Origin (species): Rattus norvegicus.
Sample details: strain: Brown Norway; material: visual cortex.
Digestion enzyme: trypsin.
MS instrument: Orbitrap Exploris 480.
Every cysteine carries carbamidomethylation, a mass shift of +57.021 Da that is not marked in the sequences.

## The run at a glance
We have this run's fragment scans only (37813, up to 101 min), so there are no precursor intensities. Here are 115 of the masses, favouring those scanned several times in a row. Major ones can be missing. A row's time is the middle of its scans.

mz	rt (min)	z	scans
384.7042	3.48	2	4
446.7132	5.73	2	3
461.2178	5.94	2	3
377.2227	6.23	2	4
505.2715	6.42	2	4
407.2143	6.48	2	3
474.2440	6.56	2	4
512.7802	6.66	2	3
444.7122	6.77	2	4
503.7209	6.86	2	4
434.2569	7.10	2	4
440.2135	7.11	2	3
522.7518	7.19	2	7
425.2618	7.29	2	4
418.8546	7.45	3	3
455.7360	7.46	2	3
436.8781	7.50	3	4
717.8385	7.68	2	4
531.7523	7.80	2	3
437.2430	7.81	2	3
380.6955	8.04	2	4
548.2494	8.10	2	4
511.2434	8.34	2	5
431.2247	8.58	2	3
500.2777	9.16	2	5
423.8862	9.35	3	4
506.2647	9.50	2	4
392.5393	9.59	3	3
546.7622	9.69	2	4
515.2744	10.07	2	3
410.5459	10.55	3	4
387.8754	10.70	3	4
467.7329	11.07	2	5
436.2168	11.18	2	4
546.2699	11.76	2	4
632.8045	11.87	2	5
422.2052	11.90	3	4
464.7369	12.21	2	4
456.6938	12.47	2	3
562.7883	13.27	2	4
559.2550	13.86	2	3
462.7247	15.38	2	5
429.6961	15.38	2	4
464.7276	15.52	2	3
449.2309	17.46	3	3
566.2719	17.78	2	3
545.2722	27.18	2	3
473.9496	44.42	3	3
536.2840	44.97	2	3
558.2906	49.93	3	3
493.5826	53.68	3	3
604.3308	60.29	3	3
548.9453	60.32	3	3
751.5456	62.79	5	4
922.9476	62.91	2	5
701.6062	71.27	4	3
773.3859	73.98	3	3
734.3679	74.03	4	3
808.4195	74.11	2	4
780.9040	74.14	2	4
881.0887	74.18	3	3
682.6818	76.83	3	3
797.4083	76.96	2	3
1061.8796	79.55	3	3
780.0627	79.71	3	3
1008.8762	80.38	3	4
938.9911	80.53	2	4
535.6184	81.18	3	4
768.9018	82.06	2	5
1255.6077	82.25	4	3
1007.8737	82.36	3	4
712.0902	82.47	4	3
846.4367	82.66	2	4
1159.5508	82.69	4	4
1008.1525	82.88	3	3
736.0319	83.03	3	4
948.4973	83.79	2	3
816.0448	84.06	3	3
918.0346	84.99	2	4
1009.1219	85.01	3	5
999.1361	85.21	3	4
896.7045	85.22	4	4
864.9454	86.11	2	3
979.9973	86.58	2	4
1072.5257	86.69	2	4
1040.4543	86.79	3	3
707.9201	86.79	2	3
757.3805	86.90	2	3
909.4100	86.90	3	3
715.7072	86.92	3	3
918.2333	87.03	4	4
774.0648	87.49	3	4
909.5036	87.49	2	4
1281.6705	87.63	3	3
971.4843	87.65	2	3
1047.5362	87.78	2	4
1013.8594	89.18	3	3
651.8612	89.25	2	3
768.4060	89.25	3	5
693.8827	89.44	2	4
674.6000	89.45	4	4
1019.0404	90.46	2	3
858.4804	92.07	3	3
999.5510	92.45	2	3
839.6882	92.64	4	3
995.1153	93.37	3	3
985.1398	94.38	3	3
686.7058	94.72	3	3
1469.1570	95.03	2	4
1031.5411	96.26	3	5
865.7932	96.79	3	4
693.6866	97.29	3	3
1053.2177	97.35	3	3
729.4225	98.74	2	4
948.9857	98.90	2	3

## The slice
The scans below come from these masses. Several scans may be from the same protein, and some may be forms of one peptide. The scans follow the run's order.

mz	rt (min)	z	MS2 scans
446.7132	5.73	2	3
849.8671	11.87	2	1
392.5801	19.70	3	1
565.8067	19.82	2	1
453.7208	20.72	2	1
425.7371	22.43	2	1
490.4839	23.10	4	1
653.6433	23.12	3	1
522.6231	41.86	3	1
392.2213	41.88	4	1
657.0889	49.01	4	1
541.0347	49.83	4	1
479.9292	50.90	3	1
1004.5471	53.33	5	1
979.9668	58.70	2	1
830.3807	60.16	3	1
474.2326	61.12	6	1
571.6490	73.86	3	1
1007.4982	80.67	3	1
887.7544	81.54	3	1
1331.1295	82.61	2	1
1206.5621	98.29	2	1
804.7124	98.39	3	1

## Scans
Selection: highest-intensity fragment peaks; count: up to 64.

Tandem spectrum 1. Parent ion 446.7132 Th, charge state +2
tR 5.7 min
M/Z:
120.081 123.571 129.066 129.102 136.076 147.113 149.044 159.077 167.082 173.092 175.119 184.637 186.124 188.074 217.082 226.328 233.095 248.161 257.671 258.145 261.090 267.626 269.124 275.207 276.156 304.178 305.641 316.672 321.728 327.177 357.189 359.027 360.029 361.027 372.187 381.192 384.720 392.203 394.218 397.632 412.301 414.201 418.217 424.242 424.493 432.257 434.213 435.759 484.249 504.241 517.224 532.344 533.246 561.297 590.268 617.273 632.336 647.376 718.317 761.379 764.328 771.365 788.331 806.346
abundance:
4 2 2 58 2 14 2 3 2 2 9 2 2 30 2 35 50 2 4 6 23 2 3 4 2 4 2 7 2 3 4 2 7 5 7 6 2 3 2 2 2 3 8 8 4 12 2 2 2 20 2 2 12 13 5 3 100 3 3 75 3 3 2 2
Top hit: MEAEREK
Probability correct: 99%
Protein: Complexin-2 (Cplx2, P84087)
Ion assignments: 129.102 y_1-H2O+, 147.113 y_1+, 233.095 a_2+, 258.145 y_2-H2O+, 261.090 b_2+, 276.156 y_2+, 316.672 y_5++, 357.189 int. AER, 372.187 y_6-H2O++, 381.192 y_6++, 432.257 y_3+, 561.297 y_4+, 617.273 b_5+, 632.336 y_5+, 761.379 y_6+

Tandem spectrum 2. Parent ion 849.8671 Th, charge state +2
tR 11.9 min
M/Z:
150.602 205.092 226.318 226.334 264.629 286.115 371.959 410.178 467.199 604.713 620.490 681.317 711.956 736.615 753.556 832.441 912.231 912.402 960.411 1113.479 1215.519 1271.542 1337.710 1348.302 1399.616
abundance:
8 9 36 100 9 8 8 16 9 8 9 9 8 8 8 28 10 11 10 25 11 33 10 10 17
Top hit: GGGGAGAGTGGSGSSSGSSTSR
Probability correct: 60%
Not ruled out: something else (confidence 40%)
Protein: 1-phosphatidylinositol 4-kinase (Pi4ka, A0A140TAJ5), if the peptide is right
Ion assignments: 410.178 b_7-H2O+, 467.199 b_8-H2O+, 681.317 y_7+, 912.402 y_10+, 1113.479 y_13+, 1271.542 y_15+, 1399.616 y_17+

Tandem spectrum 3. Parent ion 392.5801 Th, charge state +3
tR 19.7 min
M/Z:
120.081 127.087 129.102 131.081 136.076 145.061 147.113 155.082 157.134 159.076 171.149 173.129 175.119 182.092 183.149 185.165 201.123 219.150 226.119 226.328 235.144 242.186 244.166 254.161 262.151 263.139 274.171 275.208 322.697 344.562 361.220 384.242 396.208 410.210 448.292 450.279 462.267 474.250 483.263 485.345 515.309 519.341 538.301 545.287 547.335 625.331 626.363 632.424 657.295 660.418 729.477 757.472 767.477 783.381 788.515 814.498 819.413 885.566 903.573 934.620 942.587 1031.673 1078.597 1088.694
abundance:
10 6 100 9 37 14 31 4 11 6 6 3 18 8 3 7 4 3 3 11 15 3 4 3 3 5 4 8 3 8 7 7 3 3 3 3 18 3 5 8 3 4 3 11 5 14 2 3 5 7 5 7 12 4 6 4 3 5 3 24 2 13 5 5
Top hit: SGPPRPVPLKK
Probability correct: 99%
Protein: Malic enzyme (Me3, A0A0G2K4C6)
Ion assignments: 129.102 y_1-H2O+, 145.061 b_2+, 147.113 y_1+, 275.208 y_2+, 344.562 y_9+++, 485.345 y_4+, 515.309 b_10++, 934.620 y_8+, 1031.673 y_9+, 1088.694 y_10+

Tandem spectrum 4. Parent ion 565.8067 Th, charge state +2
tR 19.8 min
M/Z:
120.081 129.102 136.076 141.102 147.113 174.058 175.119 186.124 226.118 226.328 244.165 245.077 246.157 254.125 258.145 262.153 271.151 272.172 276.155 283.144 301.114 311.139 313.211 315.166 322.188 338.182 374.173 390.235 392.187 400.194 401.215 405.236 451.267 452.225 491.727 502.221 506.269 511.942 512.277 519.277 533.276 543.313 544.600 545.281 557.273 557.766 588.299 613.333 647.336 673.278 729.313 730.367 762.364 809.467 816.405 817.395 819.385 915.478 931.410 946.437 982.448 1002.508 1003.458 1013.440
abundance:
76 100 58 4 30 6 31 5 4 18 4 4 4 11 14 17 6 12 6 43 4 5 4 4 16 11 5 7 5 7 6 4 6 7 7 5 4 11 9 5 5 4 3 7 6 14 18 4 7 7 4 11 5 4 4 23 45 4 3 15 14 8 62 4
Top hit: KSVIDPSEQK
Probability correct: 90%
Protein: a variant or close relative of Ankyrin repeat and sterile alpha motif domain-containing protein 1B (Anks1b, P0C6S7)
Ion assignments: 129.102 y_1-H2O+, 147.113 y_1+, 258.145 y_2-NH3+, 400.194 y_7-NH3++, 543.313 b_5+, 588.299 y_5+, 816.405 y_7+, 915.478 y_8+, 1002.508 y_9+
Probably co-isolated: KGESGQSWPR (2+, m/z 566.28): 175.119 y_1+, 186.124 b_2+, 272.172 y_2+, 315.166 b_3+, 545.281 y_4+, 730.367 y_6+, 817.395 y_7+, 946.437 y_8+, 1003.458 y_9+

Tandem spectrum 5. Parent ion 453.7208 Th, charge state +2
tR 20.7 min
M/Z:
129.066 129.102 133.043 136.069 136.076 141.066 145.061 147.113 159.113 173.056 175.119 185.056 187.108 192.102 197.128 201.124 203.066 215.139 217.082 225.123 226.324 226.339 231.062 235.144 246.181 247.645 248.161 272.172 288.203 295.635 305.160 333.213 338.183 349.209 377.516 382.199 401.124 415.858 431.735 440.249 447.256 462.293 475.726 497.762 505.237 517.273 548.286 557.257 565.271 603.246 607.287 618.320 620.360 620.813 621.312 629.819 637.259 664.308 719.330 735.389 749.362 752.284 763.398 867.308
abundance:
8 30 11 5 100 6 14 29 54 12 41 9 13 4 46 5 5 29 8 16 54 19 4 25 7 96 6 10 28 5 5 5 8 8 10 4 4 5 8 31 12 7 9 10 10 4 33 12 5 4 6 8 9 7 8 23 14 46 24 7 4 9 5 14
Top hit: ELGCNSVK
Probability correct: 90%
Protein: protein-ribulosamine 3-kinase (Fn3krp, F7F739)
Ion assignments: 129.102 y_1-H2O+, 133.043 Imm-C(cam), 147.113 y_1+, 215.139 a_2+, 225.123 b_2-H2O+, 246.181 y_2+, 295.635 y_5-NH3++, 333.213 y_3+, 447.256 y_4+, 607.287 y_5+, 664.308 y_6+
Probably co-isolated: DGDGTITTK (2+, m/z 454.22): 173.056 b_2+, 248.161 y_2+, 349.209 y_3+, 462.293 y_4+, 620.360 y_6+, 735.389 y_7+

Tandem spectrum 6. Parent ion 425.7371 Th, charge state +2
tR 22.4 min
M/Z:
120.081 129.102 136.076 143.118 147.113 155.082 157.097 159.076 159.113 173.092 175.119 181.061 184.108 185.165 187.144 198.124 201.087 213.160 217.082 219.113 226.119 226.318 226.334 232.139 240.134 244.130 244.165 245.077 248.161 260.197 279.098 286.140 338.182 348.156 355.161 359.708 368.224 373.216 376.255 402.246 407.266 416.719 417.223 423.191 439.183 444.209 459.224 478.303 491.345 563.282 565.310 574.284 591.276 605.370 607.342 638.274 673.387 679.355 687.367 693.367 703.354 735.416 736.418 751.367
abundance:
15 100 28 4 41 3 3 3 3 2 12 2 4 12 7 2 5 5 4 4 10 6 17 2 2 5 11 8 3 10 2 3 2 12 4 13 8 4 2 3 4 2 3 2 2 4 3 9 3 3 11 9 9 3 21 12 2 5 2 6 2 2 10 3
Top hit: DKEAFIK
Probability correct: 99%
Protein: Malic enzyme (Me3, A0A0G2K4C6)
Ion assignments: 120.081 Imm-F, 129.102 y_1-H2O+, 147.113 y_1+, 226.119 b_2-H2O+, 244.130 b_2+, 260.197 y_2+, 348.156 int. EAF, 355.161 b_3-H2O+, 359.708 y_6-NH3++, 368.224 y_6++, 407.266 y_3+, 417.223 parent-NH3++, 444.209 b_4+, 478.303 y_4+, 563.282 a_5+, 591.276 b_5+, 607.342 y_5+

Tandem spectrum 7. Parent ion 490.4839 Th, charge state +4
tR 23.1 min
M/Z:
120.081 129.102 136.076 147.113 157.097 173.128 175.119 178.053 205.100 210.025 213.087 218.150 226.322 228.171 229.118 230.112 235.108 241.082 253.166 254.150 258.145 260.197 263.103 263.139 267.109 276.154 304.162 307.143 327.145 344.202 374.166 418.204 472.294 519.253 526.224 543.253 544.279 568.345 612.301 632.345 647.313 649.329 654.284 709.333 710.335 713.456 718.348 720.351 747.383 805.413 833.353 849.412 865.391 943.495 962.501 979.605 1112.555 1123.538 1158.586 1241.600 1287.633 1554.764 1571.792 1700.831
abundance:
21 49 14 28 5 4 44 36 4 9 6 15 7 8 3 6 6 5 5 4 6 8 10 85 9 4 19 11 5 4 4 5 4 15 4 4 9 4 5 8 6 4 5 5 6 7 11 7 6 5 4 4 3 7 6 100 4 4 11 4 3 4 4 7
Top hit: EEERQEALRQQEEER
Probability correct: 99%
Protein: Complexin-2 (Cplx2, P84087)
Ion assignments: 175.119 y_1+, 241.082 b_2-H2O+, 304.162 y_2+, 526.224 b_4-H2O+, 544.279 y_8++, 654.284 b_5-H2O+, 1158.586 y_9+, 1287.633 y_10+, 1554.764 y_12-NH3+, 1571.792 y_12+, 1700.831 y_13+

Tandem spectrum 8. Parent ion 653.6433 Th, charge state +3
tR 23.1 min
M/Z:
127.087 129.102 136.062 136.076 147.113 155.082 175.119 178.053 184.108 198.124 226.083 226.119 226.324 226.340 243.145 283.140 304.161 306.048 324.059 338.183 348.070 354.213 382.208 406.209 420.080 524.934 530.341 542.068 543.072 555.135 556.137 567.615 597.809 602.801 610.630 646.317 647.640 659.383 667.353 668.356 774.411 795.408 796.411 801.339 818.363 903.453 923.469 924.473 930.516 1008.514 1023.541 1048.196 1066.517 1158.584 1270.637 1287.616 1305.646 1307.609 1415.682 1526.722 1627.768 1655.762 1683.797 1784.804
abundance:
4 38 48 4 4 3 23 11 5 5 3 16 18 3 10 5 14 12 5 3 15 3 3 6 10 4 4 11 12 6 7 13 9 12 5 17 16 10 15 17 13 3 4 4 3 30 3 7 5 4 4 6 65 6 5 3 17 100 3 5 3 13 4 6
The same neutral mass as scan 7, at another charge and at about the same time. Shared peaks include scan 7's y_1+, y_2+ and y_9+.
Top hit: EEERQEALRQQEEER
Probability correct: 90%
Protein: Complexin-2 (Cplx2, P84087)
Ion assignments: 175.119 y_1+, 304.161 y_2+, 567.615 y_13+++, 610.630 y_14+++, 647.640 parent-H2O+++, 801.339 b_6+, 818.363 y_6+, 1158.584 y_9+, 1415.682 y_11+, 1526.722 b_12+, 1627.768 a_13+, 1655.762 b_13+, 1683.797 y_13-NH3+, 1784.804 b_14+
Probably co-isolated: GPQVQQPPPSNR (2+, m/z 652.84): 155.082 b_2+, 283.140 b_3+, 382.208 b_4+, 667.353 y_6+, 795.408 y_7+, 923.469 y_8+

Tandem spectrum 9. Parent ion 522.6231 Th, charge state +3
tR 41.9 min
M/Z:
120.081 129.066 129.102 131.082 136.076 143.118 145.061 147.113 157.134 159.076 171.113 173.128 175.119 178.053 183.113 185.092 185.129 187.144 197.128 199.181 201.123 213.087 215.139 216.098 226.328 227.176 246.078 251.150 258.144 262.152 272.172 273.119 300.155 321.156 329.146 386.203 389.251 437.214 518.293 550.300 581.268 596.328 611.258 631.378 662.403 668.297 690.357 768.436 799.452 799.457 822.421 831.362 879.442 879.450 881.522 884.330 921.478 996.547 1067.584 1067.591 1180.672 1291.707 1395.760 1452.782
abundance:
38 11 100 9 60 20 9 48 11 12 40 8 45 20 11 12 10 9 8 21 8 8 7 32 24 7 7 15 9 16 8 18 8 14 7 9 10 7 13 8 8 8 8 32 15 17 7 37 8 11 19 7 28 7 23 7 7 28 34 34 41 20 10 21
Top hit: LGSQLADLHLENKK
Probability correct: 90%
Protein: protein-ribulosamine 3-kinase (Fn3krp, F7F739)
Ion assignments: 129.102 y_1-H2O+, 143.118 a_2+, 147.113 y_1+, 171.113 b_2+, 258.144 b_3+, 273.119 int. GSQ, 300.155 int. LAD, 386.203 b_4+, 389.251 y_3+, 437.214 int. ADLH, 518.293 y_4+, 631.378 y_5+, 768.436 y_6+, 881.522 y_7+, 996.547 y_8+, 1067.584 y_9+, 1180.672 y_10+, 1291.707 y_11-NH3+, 1395.760 y_12+, 1452.782 y_13+

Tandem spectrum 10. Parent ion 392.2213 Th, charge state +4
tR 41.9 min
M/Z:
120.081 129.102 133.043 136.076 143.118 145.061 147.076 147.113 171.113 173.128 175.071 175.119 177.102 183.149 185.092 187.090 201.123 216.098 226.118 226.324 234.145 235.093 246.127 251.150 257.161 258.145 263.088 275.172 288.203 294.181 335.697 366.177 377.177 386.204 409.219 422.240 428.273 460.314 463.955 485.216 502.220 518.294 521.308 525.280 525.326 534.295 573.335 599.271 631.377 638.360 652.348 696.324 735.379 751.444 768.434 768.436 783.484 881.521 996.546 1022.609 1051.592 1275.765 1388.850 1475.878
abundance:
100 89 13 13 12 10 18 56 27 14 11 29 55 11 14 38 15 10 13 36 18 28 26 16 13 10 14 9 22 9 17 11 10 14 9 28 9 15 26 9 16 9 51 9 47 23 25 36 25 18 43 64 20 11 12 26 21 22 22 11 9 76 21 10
Same neutral mass as scan 9, at another charge and at about the same time. The peaks in common include that scan's b_3+, b_4+, y_1+, y_4+, y_5+, y_6+, y_7+ and y_8+.
Top hit: LGSQLADLHLENKK
Probability correct: 99%
Protein: protein-ribulosamine 3-kinase (Fn3krp, F7F739)
Ion assignments: 129.102 y_1-H2O+, 143.118 a_2+, 147.113 y_1+, 171.113 b_2+, 258.145 b_3+, 386.204 b_4+, 518.294 y_4+, 534.295 y_9++, 631.377 y_5+, 768.436 y_6+, 881.521 y_7+, 996.546 y_8+
Probably co-isolated: SSLPRPSSILPPRR (4+, m/z 391.48): 175.071 b_2+, 175.119 y_1+, 428.273 y_3+, 525.326 y_4+, 638.360 b_6+, 1022.609 y_9+, 1275.765 y_11+, 1388.850 y_12+, 1475.878 y_13+

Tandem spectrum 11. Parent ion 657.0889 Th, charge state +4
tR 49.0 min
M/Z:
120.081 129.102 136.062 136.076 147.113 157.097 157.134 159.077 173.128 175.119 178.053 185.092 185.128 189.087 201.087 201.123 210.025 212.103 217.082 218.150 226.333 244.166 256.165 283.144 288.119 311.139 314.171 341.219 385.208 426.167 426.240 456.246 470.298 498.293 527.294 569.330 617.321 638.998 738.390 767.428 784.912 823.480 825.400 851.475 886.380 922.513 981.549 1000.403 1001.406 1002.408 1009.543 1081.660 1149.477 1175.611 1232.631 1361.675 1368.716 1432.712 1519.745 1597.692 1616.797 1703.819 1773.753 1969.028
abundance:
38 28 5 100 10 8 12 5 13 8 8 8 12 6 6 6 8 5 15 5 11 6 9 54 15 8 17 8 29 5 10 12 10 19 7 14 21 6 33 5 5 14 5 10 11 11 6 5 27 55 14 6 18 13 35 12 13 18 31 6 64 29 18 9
Top hit: AADRLPNLASPSAEGPPRPCPGAAPR
Probability correct: 90%
Protein: Target of myb1 homolog (Chicken) (Tom1, Q5XI21)
Ion assignments: 175.119 y_1+, 288.119 int. SAE, 426.240 b_8++, 527.294 b_5+, 738.390 b_7+, 823.480 a_8+, 825.400 y_8+, 851.475 b_8+, 922.513 b_9+, 981.549 a_10+, 1009.543 b_10+, 1175.611 y_11+, 1232.631 y_12+, 1361.675 y_13+, 1432.712 y_14+, 1519.745 y_15+, 1616.797 y_16+, 1703.819 y_17+

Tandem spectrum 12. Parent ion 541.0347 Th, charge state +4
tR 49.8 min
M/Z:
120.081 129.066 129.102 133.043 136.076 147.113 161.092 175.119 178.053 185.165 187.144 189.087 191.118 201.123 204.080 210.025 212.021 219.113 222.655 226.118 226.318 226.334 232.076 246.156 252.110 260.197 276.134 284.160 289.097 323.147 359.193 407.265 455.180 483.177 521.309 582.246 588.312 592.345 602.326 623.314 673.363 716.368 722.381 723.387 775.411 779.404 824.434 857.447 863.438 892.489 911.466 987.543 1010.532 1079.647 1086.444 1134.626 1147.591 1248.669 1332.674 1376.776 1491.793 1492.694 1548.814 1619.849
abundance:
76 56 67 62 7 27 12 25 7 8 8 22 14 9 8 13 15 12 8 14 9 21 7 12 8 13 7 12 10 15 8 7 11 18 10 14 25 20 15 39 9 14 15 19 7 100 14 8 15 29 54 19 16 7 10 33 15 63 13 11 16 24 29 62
Top hit: KGVKYEAPQTTDGLAGALDAR
Probability correct: 60%
Not ruled out: something else (confidence 40%)
Protein: Target of myb1 homolog (Chicken) (Tom1, Q5XI21), if the peptide is right
Ion assignments: 136.076 Imm-Y, 175.119 y_1+, 246.156 y_2+, 602.326 y_6+, 673.363 y_7+
Probably co-isolated: GACANHVSTMANFLK (3+, m/z 540.92): 129.066 b_2+, 147.113 y_1+, 260.197 y_2+, 289.097 b_3+, 407.265 y_3+, 521.309 y_4+, 592.345 y_5+, 723.387 y_6+, 824.434 y_7+, 911.466 y_8+, 1010.532 y_9+, 1147.591 y_10+, 1332.674 y_12+, 1492.694 y_13+

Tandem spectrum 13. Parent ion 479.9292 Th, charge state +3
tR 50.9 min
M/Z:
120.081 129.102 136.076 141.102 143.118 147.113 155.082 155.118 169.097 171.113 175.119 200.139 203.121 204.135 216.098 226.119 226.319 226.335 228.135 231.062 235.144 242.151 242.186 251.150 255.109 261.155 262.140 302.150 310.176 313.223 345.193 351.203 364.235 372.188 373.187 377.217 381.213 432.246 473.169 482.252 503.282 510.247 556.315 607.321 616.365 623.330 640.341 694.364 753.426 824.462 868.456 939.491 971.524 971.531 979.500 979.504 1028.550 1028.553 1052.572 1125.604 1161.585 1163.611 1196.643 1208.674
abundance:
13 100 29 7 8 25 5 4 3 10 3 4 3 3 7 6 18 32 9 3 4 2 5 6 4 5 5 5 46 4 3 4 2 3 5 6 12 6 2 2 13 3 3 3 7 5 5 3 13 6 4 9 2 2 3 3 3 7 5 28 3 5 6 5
Compared with scan 9, the neutral mass is about 128.08 Da lighter. Shared peaks include scan 9's b_2+ and y_1+. Shifted by that mass: that scan's y_6+ to 640.341 (y_5+ here), y_7+ to 753.426 (y_6+ here), y_8+ to 868.456 (y_7+ here), y_9+ to 939.491 (y_8+ here), y_10+ to 1052.572 (y_9+ here).
Top hit: LGSQLADLHLENK
Probability correct: 99%
Protein: protein-ribulosamine 3-kinase (Fn3krp, F7F739)
Ion assignments: 129.102 y_1-H2O+, 143.118 a_2+, 147.113 y_1+, 171.113 b_2+, 261.155 y_2+, 372.188 y_3-H2O+, 377.217 y_6++, 503.282 y_4+, 640.341 y_5+, 753.426 y_6+, 868.456 y_7+, 939.491 y_8+, 1052.572 y_9+, 1163.611 y_10-NH3+
Probably co-isolated: IKAPGFAHLAGLDK (3+, m/z 479.95): 242.186 b_2+, 262.140 y_2+, 313.223 b_3+, 432.246 y_4+, 616.365 y_6+, 824.462 y_8+, 971.531 y_9+, 1028.553 y_10+, 1125.604 y_11+, 1196.643 y_12+

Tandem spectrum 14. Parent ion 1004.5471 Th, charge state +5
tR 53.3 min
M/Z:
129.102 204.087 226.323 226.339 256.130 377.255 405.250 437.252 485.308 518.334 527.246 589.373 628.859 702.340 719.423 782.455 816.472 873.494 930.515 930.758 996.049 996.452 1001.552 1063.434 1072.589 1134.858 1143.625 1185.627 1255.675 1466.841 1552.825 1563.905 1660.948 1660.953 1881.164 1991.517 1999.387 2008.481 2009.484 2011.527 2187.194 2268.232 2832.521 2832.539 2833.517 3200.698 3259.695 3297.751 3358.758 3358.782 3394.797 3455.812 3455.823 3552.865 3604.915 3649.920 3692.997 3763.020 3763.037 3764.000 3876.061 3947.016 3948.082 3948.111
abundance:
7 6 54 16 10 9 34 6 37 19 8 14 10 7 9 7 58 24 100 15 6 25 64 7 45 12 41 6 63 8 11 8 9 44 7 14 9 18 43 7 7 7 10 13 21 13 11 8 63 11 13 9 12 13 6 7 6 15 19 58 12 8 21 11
Top hit: not identified

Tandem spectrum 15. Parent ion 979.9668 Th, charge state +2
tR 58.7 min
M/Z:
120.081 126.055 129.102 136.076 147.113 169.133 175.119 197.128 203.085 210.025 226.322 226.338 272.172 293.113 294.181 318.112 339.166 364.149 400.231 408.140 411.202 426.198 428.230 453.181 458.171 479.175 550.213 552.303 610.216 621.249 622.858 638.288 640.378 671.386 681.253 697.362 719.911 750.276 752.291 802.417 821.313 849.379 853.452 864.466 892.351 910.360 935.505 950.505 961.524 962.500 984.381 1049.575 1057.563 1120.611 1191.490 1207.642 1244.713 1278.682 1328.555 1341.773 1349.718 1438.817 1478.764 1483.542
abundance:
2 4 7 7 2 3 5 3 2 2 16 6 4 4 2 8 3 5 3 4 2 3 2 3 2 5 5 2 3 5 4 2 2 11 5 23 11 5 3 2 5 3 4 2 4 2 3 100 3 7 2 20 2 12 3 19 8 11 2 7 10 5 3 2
Top hit: MADYEAASAVPGVPAEQPR
Probability correct: 99%
Protein: Mitochondrial import inner membrane translocase subunit Tim10 B (Timm10b, Q9R1B1)
Ion assignments: 136.076 Imm-Y, 169.133 int. VP-CO, 175.119 y_1+, 197.128 int. VP, 203.085 b_2+, 272.172 y_2+, 293.113 int. YE, 318.112 b_3+, 364.149 int. YEA, 400.231 y_3+, 408.140 int. DYE, 426.198 int. PAEQ, 479.175 int. ADYE, 610.216 b_5+, 681.253 b_6+, 697.362 y_6+, 752.291 b_7+, 821.313 b_8-H2O+, 853.452 y_8+, 892.351 b_9-H2O+, 910.360 b_9+, 950.505 y_9+, 1049.575 y_10+, 1120.611 y_11+, 1207.642 y_12+, 1278.682 y_13+, 1349.718 y_14+, 1478.764 y_15+

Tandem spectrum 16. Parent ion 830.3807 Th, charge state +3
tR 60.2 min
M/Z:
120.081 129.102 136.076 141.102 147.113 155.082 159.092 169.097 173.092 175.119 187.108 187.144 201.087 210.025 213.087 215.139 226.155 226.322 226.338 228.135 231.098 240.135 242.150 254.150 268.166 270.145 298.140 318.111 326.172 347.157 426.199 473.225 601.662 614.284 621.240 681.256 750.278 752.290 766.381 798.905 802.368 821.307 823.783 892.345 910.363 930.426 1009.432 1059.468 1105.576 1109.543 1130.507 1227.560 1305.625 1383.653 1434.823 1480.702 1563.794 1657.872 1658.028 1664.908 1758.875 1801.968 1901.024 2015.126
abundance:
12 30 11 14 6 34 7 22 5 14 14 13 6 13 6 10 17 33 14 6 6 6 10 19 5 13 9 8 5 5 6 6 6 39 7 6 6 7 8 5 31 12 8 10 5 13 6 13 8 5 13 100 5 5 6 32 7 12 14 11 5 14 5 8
Against scan 15, the neutral mass is about 530.20 Da heavier. Recurring here: scan 15's b_3+, b_6+, b_7+ and b_9+. Shifted by that mass: scan 15's y_2+ to 802.368 (y_8+ here), y_3+ to 930.426 (y_9+ here), y_6+ to 1227.560 (y_12+ here), y_8+ to 1383.653 (y_14+ here), y_9+ to 1480.702 (y_15+ here).
Top hit: MADYEAASAVPGVPAEQPRDSPSGS
Probability correct: 99%
Protein: Mitochondrial import inner membrane translocase subunit Tim10 B (Timm10b, Q9R1B1)
Ion assignments: 136.076 Imm-Y, 254.150 int. VPG, 268.166 int. AVP, 298.140 int. PAE, 318.111 b_3+, 347.157 y_4+, 426.199 int. PAEQ, 614.284 y_12++, 681.256 b_6+, 752.290 b_7+, 802.368 y_8+, 821.307 b_8-H2O+, 892.345 b_9-H2O+, 910.363 b_9+, 930.426 y_9+, 1009.432 b_10+, 1059.468 y_10+, 1130.507 y_11+, 1227.560 y_12+, 1383.653 y_14+, 1480.702 y_15+

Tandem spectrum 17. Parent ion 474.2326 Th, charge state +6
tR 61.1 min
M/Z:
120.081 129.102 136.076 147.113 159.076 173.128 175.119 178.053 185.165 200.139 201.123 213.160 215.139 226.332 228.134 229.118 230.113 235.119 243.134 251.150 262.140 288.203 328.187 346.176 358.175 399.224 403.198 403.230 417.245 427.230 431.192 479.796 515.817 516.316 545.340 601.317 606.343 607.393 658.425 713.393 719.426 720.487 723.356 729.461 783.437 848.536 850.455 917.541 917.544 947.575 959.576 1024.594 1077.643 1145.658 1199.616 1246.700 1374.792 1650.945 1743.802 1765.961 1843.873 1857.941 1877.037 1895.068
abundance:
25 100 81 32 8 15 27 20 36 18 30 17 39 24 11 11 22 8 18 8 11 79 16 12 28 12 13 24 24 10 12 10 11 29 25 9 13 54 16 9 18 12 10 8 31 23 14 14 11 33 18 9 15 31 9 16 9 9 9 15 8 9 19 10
Top hit: VLDAPGGGSMLVMEHLDMHHLSSHAAK
Probability correct: 90%
Protein: protein-ribulosamine 3-kinase (Fn3krp, F7F739)
Ion assignments: 129.102 y_1-H2O+, 147.113 y_1+, 185.165 a_2+, 200.139 y_2-H2O+, 201.123 y_2-NH3+, 213.160 b_2+, 328.187 b_3+, 399.224 b_4+, 713.393 y_7+, 850.455 y_8+, 1743.802 y_15+

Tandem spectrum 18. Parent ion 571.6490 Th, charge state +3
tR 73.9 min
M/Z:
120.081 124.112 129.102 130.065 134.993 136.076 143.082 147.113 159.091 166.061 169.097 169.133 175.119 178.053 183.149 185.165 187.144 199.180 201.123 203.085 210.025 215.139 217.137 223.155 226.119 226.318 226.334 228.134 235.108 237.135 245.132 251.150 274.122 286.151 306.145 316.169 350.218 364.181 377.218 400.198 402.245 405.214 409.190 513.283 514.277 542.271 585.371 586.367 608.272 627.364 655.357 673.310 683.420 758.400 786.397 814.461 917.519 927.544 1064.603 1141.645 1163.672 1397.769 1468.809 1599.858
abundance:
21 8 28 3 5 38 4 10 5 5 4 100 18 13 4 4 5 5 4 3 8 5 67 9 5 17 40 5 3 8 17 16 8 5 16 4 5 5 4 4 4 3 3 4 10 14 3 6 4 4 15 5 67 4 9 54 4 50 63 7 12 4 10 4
Top hit: LMAAYVHLMPALVQR
Probability correct: 99%
Protein: Mitochondrial import inner membrane translocase subunit Tim10 B (Timm10b, Q9R1B1)
Ion assignments: 136.076 Imm-Y, 143.082 int. AA, 169.097 int. PA, 175.119 y_1+, 203.085 int. MA, 217.137 a_2+, 223.155 int. HL-CO, 228.134 int. VQ, 235.108 int. AY, 237.135 int. VH, 245.132 b_2+, 251.150 int. HL, 274.122 int. MAA, 286.151 y_2-NH3+, 306.145 int. AAY, 316.169 b_3+, 350.218 int. VHL, 400.198 int. YVH, 402.245 y_3+, 405.214 int. AAYV, 513.283 int. YVHL, 586.367 y_5+, 655.357 y_11-NH3++, 683.420 y_6+, 758.400 a_7+, 786.397 b_7+, 814.461 y_7+, 927.544 y_8+, 1064.603 y_9+, 1163.672 y_10+, 1397.769 y_12+, 1468.809 y_13+, 1599.858 y_14+

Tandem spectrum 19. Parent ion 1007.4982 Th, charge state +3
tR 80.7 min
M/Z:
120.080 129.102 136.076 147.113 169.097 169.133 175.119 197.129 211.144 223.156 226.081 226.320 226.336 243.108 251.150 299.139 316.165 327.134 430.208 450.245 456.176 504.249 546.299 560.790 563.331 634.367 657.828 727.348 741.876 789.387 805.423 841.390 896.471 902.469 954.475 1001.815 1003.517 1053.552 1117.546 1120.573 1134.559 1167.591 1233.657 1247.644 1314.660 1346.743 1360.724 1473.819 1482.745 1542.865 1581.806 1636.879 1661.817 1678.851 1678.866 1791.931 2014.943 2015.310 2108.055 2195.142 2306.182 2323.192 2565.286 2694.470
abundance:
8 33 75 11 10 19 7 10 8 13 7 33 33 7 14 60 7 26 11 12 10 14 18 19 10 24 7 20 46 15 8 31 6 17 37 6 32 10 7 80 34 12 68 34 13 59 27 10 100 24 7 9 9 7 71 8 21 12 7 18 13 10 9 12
Top hit: YYENQQSDLDKYIILMTLQDRNEK
Probability correct: 99%
Protein: Malic enzyme (Me3, A0A0G2K4C6)
Ion assignments: 129.102 y_1-H2O+, 136.076 Imm-Y, 147.113 y_1+, 299.139 a_2+, 327.134 b_2+, 456.176 b_3+, 546.299 y_4+, 789.387 y_6+, 902.469 y_7+, 1001.815 parent-NH3+++, 1003.517 y_8+, 1134.559 y_9+, 1247.644 y_10+, 1360.724 y_11+, 1473.819 y_12+, 1636.879 y_13+, 2195.142 y_18+, 2306.182 y_19-NH3+, 2323.192 y_19+, 2565.286 y_21+

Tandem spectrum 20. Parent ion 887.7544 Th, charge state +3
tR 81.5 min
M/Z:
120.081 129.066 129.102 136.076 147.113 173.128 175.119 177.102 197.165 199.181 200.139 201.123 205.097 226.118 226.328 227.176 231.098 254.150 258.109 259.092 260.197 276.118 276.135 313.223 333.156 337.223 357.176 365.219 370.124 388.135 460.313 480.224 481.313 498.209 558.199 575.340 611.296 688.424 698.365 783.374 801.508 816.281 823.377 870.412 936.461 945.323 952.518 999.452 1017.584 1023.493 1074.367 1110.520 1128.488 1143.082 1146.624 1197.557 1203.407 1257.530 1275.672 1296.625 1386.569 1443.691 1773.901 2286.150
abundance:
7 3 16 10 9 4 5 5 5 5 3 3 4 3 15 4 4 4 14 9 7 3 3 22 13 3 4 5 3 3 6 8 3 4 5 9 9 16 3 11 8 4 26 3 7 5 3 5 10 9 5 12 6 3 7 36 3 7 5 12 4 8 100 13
Top hit: KAIPAGCGDEEEEEEESILDTVLK
Probability correct: 99%
Protein: Complexin-2 (Cplx2, P84087)
Ion assignments: 129.102 y_1-H2O+, 147.113 y_1+, 200.139 b_2+, 226.118 int. PAG, 260.197 y_2+, 313.223 b_3+, 370.124 int. EEE-H2O, 388.135 int. EEE, 460.313 y_4+, 481.313 b_5+, 558.199 int. PAGCGD, 575.340 y_5+, 688.424 y_6+, 698.365 b_7+, 801.508 y_7+, 870.412 b_9+, 999.452 b_10+, 1017.584 y_9+, 1128.488 b_11+, 1146.624 y_10+, 1257.530 b_12+, 1275.672 y_11+
Probably co-isolated: GFQFVSSSLPDICYR (2+, m/z 888.42): 175.119 y_1+, 205.097 b_2+, 333.156 b_3+, 480.224 b_4+, 498.209 y_3+, 611.296 y_4+, 823.377 y_6+, 936.461 y_7+, 1023.493 y_8+, 1110.520 y_9+, 1197.557 y_10+, 1296.625 y_11+, 1443.691 y_12+

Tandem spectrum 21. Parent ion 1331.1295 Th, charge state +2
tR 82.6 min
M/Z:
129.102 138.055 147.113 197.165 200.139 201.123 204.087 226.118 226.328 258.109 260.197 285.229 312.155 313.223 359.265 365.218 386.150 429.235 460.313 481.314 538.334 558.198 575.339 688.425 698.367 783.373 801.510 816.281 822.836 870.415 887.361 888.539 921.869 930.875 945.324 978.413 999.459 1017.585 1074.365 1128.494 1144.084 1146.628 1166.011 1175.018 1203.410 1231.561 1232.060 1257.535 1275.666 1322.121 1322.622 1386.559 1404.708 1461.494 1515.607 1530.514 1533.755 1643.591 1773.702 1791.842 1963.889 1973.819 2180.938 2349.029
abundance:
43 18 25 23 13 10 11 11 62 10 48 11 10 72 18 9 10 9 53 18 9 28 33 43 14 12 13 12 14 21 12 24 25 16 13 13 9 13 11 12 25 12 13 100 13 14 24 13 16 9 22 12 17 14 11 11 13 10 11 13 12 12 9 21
Same neutral mass as scan 20, in a different charge state. Recurring here: that scan's y_2+, y_4+, y_5+, y_6+, y_7+, y_9+, y_10+ and y_11+.
Top hit: KAIPAGCGDEEEEEEESILDTVLK
Probability correct: 99%
Protein: Complexin-2 (Cplx2, P84087)
Ion assignments: 129.102 y_1-H2O+, 147.113 y_1+, 200.139 b_2+, 201.123 int. SI, 226.118 int. PAG, 260.197 y_2+, 285.229 a_3+, 313.223 b_3+, 359.265 y_3+, 386.150 int. PAGC, 429.235 int. SILD, 460.313 y_4+, 481.314 b_5+, 538.334 b_6+, 558.198 int. PAGCGD, 575.339 y_5+, 688.425 y_6+, 698.367 b_7+, 801.510 y_7+, 822.836 b_15++, 870.415 b_9+, 887.361 b_16++, 888.539 y_8+, 921.869 b_17-H2O++, 930.875 b_17++, 978.413 b_18-H2O++, 999.459 b_10+, 1017.585 y_9+, 1128.494 b_11+, 1146.628 y_10+, 1166.011 y_21-H2O++, 1175.018 y_21++, 1231.561 y_22++, 1232.060 y_22++ M+1, 1257.535 b_12+, 1275.666 y_11+, 1322.121 parent-H2O++, 1322.622 parent-NH3++, 1404.708 y_12+, 1533.755 y_13+, 1773.702 b_16+, 1791.842 y_15+, 1963.889 y_17+, 1973.819 b_18+, 2180.938 y_19+, 2349.029 y_21+

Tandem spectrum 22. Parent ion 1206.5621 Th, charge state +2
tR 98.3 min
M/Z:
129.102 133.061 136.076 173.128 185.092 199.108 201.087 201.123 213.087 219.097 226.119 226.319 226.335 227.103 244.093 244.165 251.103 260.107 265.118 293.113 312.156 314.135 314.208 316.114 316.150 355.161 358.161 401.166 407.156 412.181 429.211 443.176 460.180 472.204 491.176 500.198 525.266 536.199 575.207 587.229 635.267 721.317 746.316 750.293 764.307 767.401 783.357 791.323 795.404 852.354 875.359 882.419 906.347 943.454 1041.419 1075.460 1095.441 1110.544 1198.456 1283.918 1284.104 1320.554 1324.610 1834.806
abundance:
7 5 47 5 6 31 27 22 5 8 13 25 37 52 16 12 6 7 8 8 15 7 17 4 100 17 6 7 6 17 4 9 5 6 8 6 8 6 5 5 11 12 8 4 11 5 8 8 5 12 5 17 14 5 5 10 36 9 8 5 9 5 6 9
Top hit: SLIYTPDYDSFSLDTYTWPK
Probability correct: 90%
Protein: Malic enzyme (Me3, A0A0G2K4C6)
Ion assignments: 129.102 y_1-H2O+, 136.076 Imm-Y, 173.128 a_2+, 201.123 b_2+, 244.165 y_2+, 314.208 b_3+, 795.404 y_6+, 1110.544 y_9+, 1834.806 y_15+

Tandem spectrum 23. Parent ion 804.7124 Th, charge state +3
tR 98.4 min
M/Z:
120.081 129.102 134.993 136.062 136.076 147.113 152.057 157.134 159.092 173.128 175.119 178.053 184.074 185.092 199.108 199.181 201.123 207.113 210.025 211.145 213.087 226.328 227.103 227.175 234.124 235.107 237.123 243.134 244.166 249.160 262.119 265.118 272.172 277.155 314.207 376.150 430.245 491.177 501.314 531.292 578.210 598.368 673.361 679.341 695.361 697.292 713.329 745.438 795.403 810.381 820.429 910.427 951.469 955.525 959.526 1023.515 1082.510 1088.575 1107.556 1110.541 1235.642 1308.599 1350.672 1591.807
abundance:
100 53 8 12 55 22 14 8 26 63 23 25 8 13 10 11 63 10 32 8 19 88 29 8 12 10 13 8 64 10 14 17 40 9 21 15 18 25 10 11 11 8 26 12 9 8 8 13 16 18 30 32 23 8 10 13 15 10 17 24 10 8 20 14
The same neutral mass as scan 22, at another charge and at about the same time. Recurring here: that scan's b_2+, b_3+, y_2+, y_6+ and y_9+.
Top hit: SLIYTPDYDSFSLDTYTWPK
Probability correct: 99%
Protein: Malic enzyme (Me3, A0A0G2K4C6)
Ion assignments: 120.081 Imm-F, 129.102 y_1-H2O+, 136.076 Imm-Y, 147.113 y_1+, 159.092 Imm-W, 173.128 a_2+, 201.123 b_2+, 207.113 y_3-NH3++, 244.166 y_2+, 314.207 b_3+, 376.150 int. PDY, 430.245 y_3+, 491.177 int. PDYD, 531.292 y_4+, 578.210 int. PDYDS, 795.403 y_6+, 910.427 y_7+, 1023.515 y_8+, 1110.541 y_9+

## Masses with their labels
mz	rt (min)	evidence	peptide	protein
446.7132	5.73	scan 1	MEAEREK	Cplx2
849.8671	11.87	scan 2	GGGGAGAGTGGSGSSSGSSTSR (uncertain)	Pi4ka, if the peptide is right
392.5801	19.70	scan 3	SGPPRPVPLKK	Me3
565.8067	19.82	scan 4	KSVIDPSEQK	a variant or close relative of Anks1b
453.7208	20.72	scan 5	ELGCNSVK	Fn3krp
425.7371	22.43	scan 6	DKEAFIK	Me3
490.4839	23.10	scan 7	EEERQEALRQQEEER	Cplx2
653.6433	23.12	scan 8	EEERQEALRQQEEER	Cplx2
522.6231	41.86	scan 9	LGSQLADLHLENKK	Fn3krp
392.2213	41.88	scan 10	LGSQLADLHLENKK	Fn3krp
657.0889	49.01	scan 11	AADRLPNLASPSAEGPPRPCPGAAPR	Tom1
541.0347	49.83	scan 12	KGVKYEAPQTTDGLAGALDAR (uncertain)	Tom1, if the peptide is right
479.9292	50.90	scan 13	LGSQLADLHLENK	Fn3krp
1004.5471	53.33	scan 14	not assigned	-
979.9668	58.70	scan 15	MADYEAASAVPGVPAEQPR	Timm10b
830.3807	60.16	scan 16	MADYEAASAVPGVPAEQPRDSPSGS	Timm10b
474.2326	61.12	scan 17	VLDAPGGGSMLVMEHLDMHHLSSHAAK	Fn3krp
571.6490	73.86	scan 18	LMAAYVHLMPALVQR	Timm10b
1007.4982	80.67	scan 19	YYENQQSDLDKYIILMTLQDRNEK	Me3
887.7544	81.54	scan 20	KAIPAGCGDEEEEEEESILDTVLK	Cplx2
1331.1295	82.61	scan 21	KAIPAGCGDEEEEEEESILDTVLK	Cplx2
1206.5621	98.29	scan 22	SLIYTPDYDSFSLDTYTWPK	Me3
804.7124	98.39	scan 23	SLIYTPDYDSFSLDTYTWPK	Me3

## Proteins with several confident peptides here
- Scans 1, 7, 8, 20 and 21: 3 peptides of Complexin-2 (Cplx2, P84087). These scans cover residues 34-48, 55-61 and 99-122 of its 134 residues.
- Scans 3, 6, 19, 22 and 23: 4 peptides of Malic enzyme (Me3, A0A0G2K4C6). These scans cover residues 38-48, 96-119 and 624-650 of its 658 residues.
- Scans 5, 9, 10, 13 and 17: 4 peptides of protein-ribulosamine 3-kinase (Fn3krp, F7F739). These scans cover residues 534-541 and 602-642 of its 835 residues.
- Scans 15, 16 and 18: 3 peptides of Mitochondrial import inner membrane translocase subunit Tim10 B (Timm10b, Q9R1B1). These scans cover residues 60-74 and 76-100 of its 100 residues.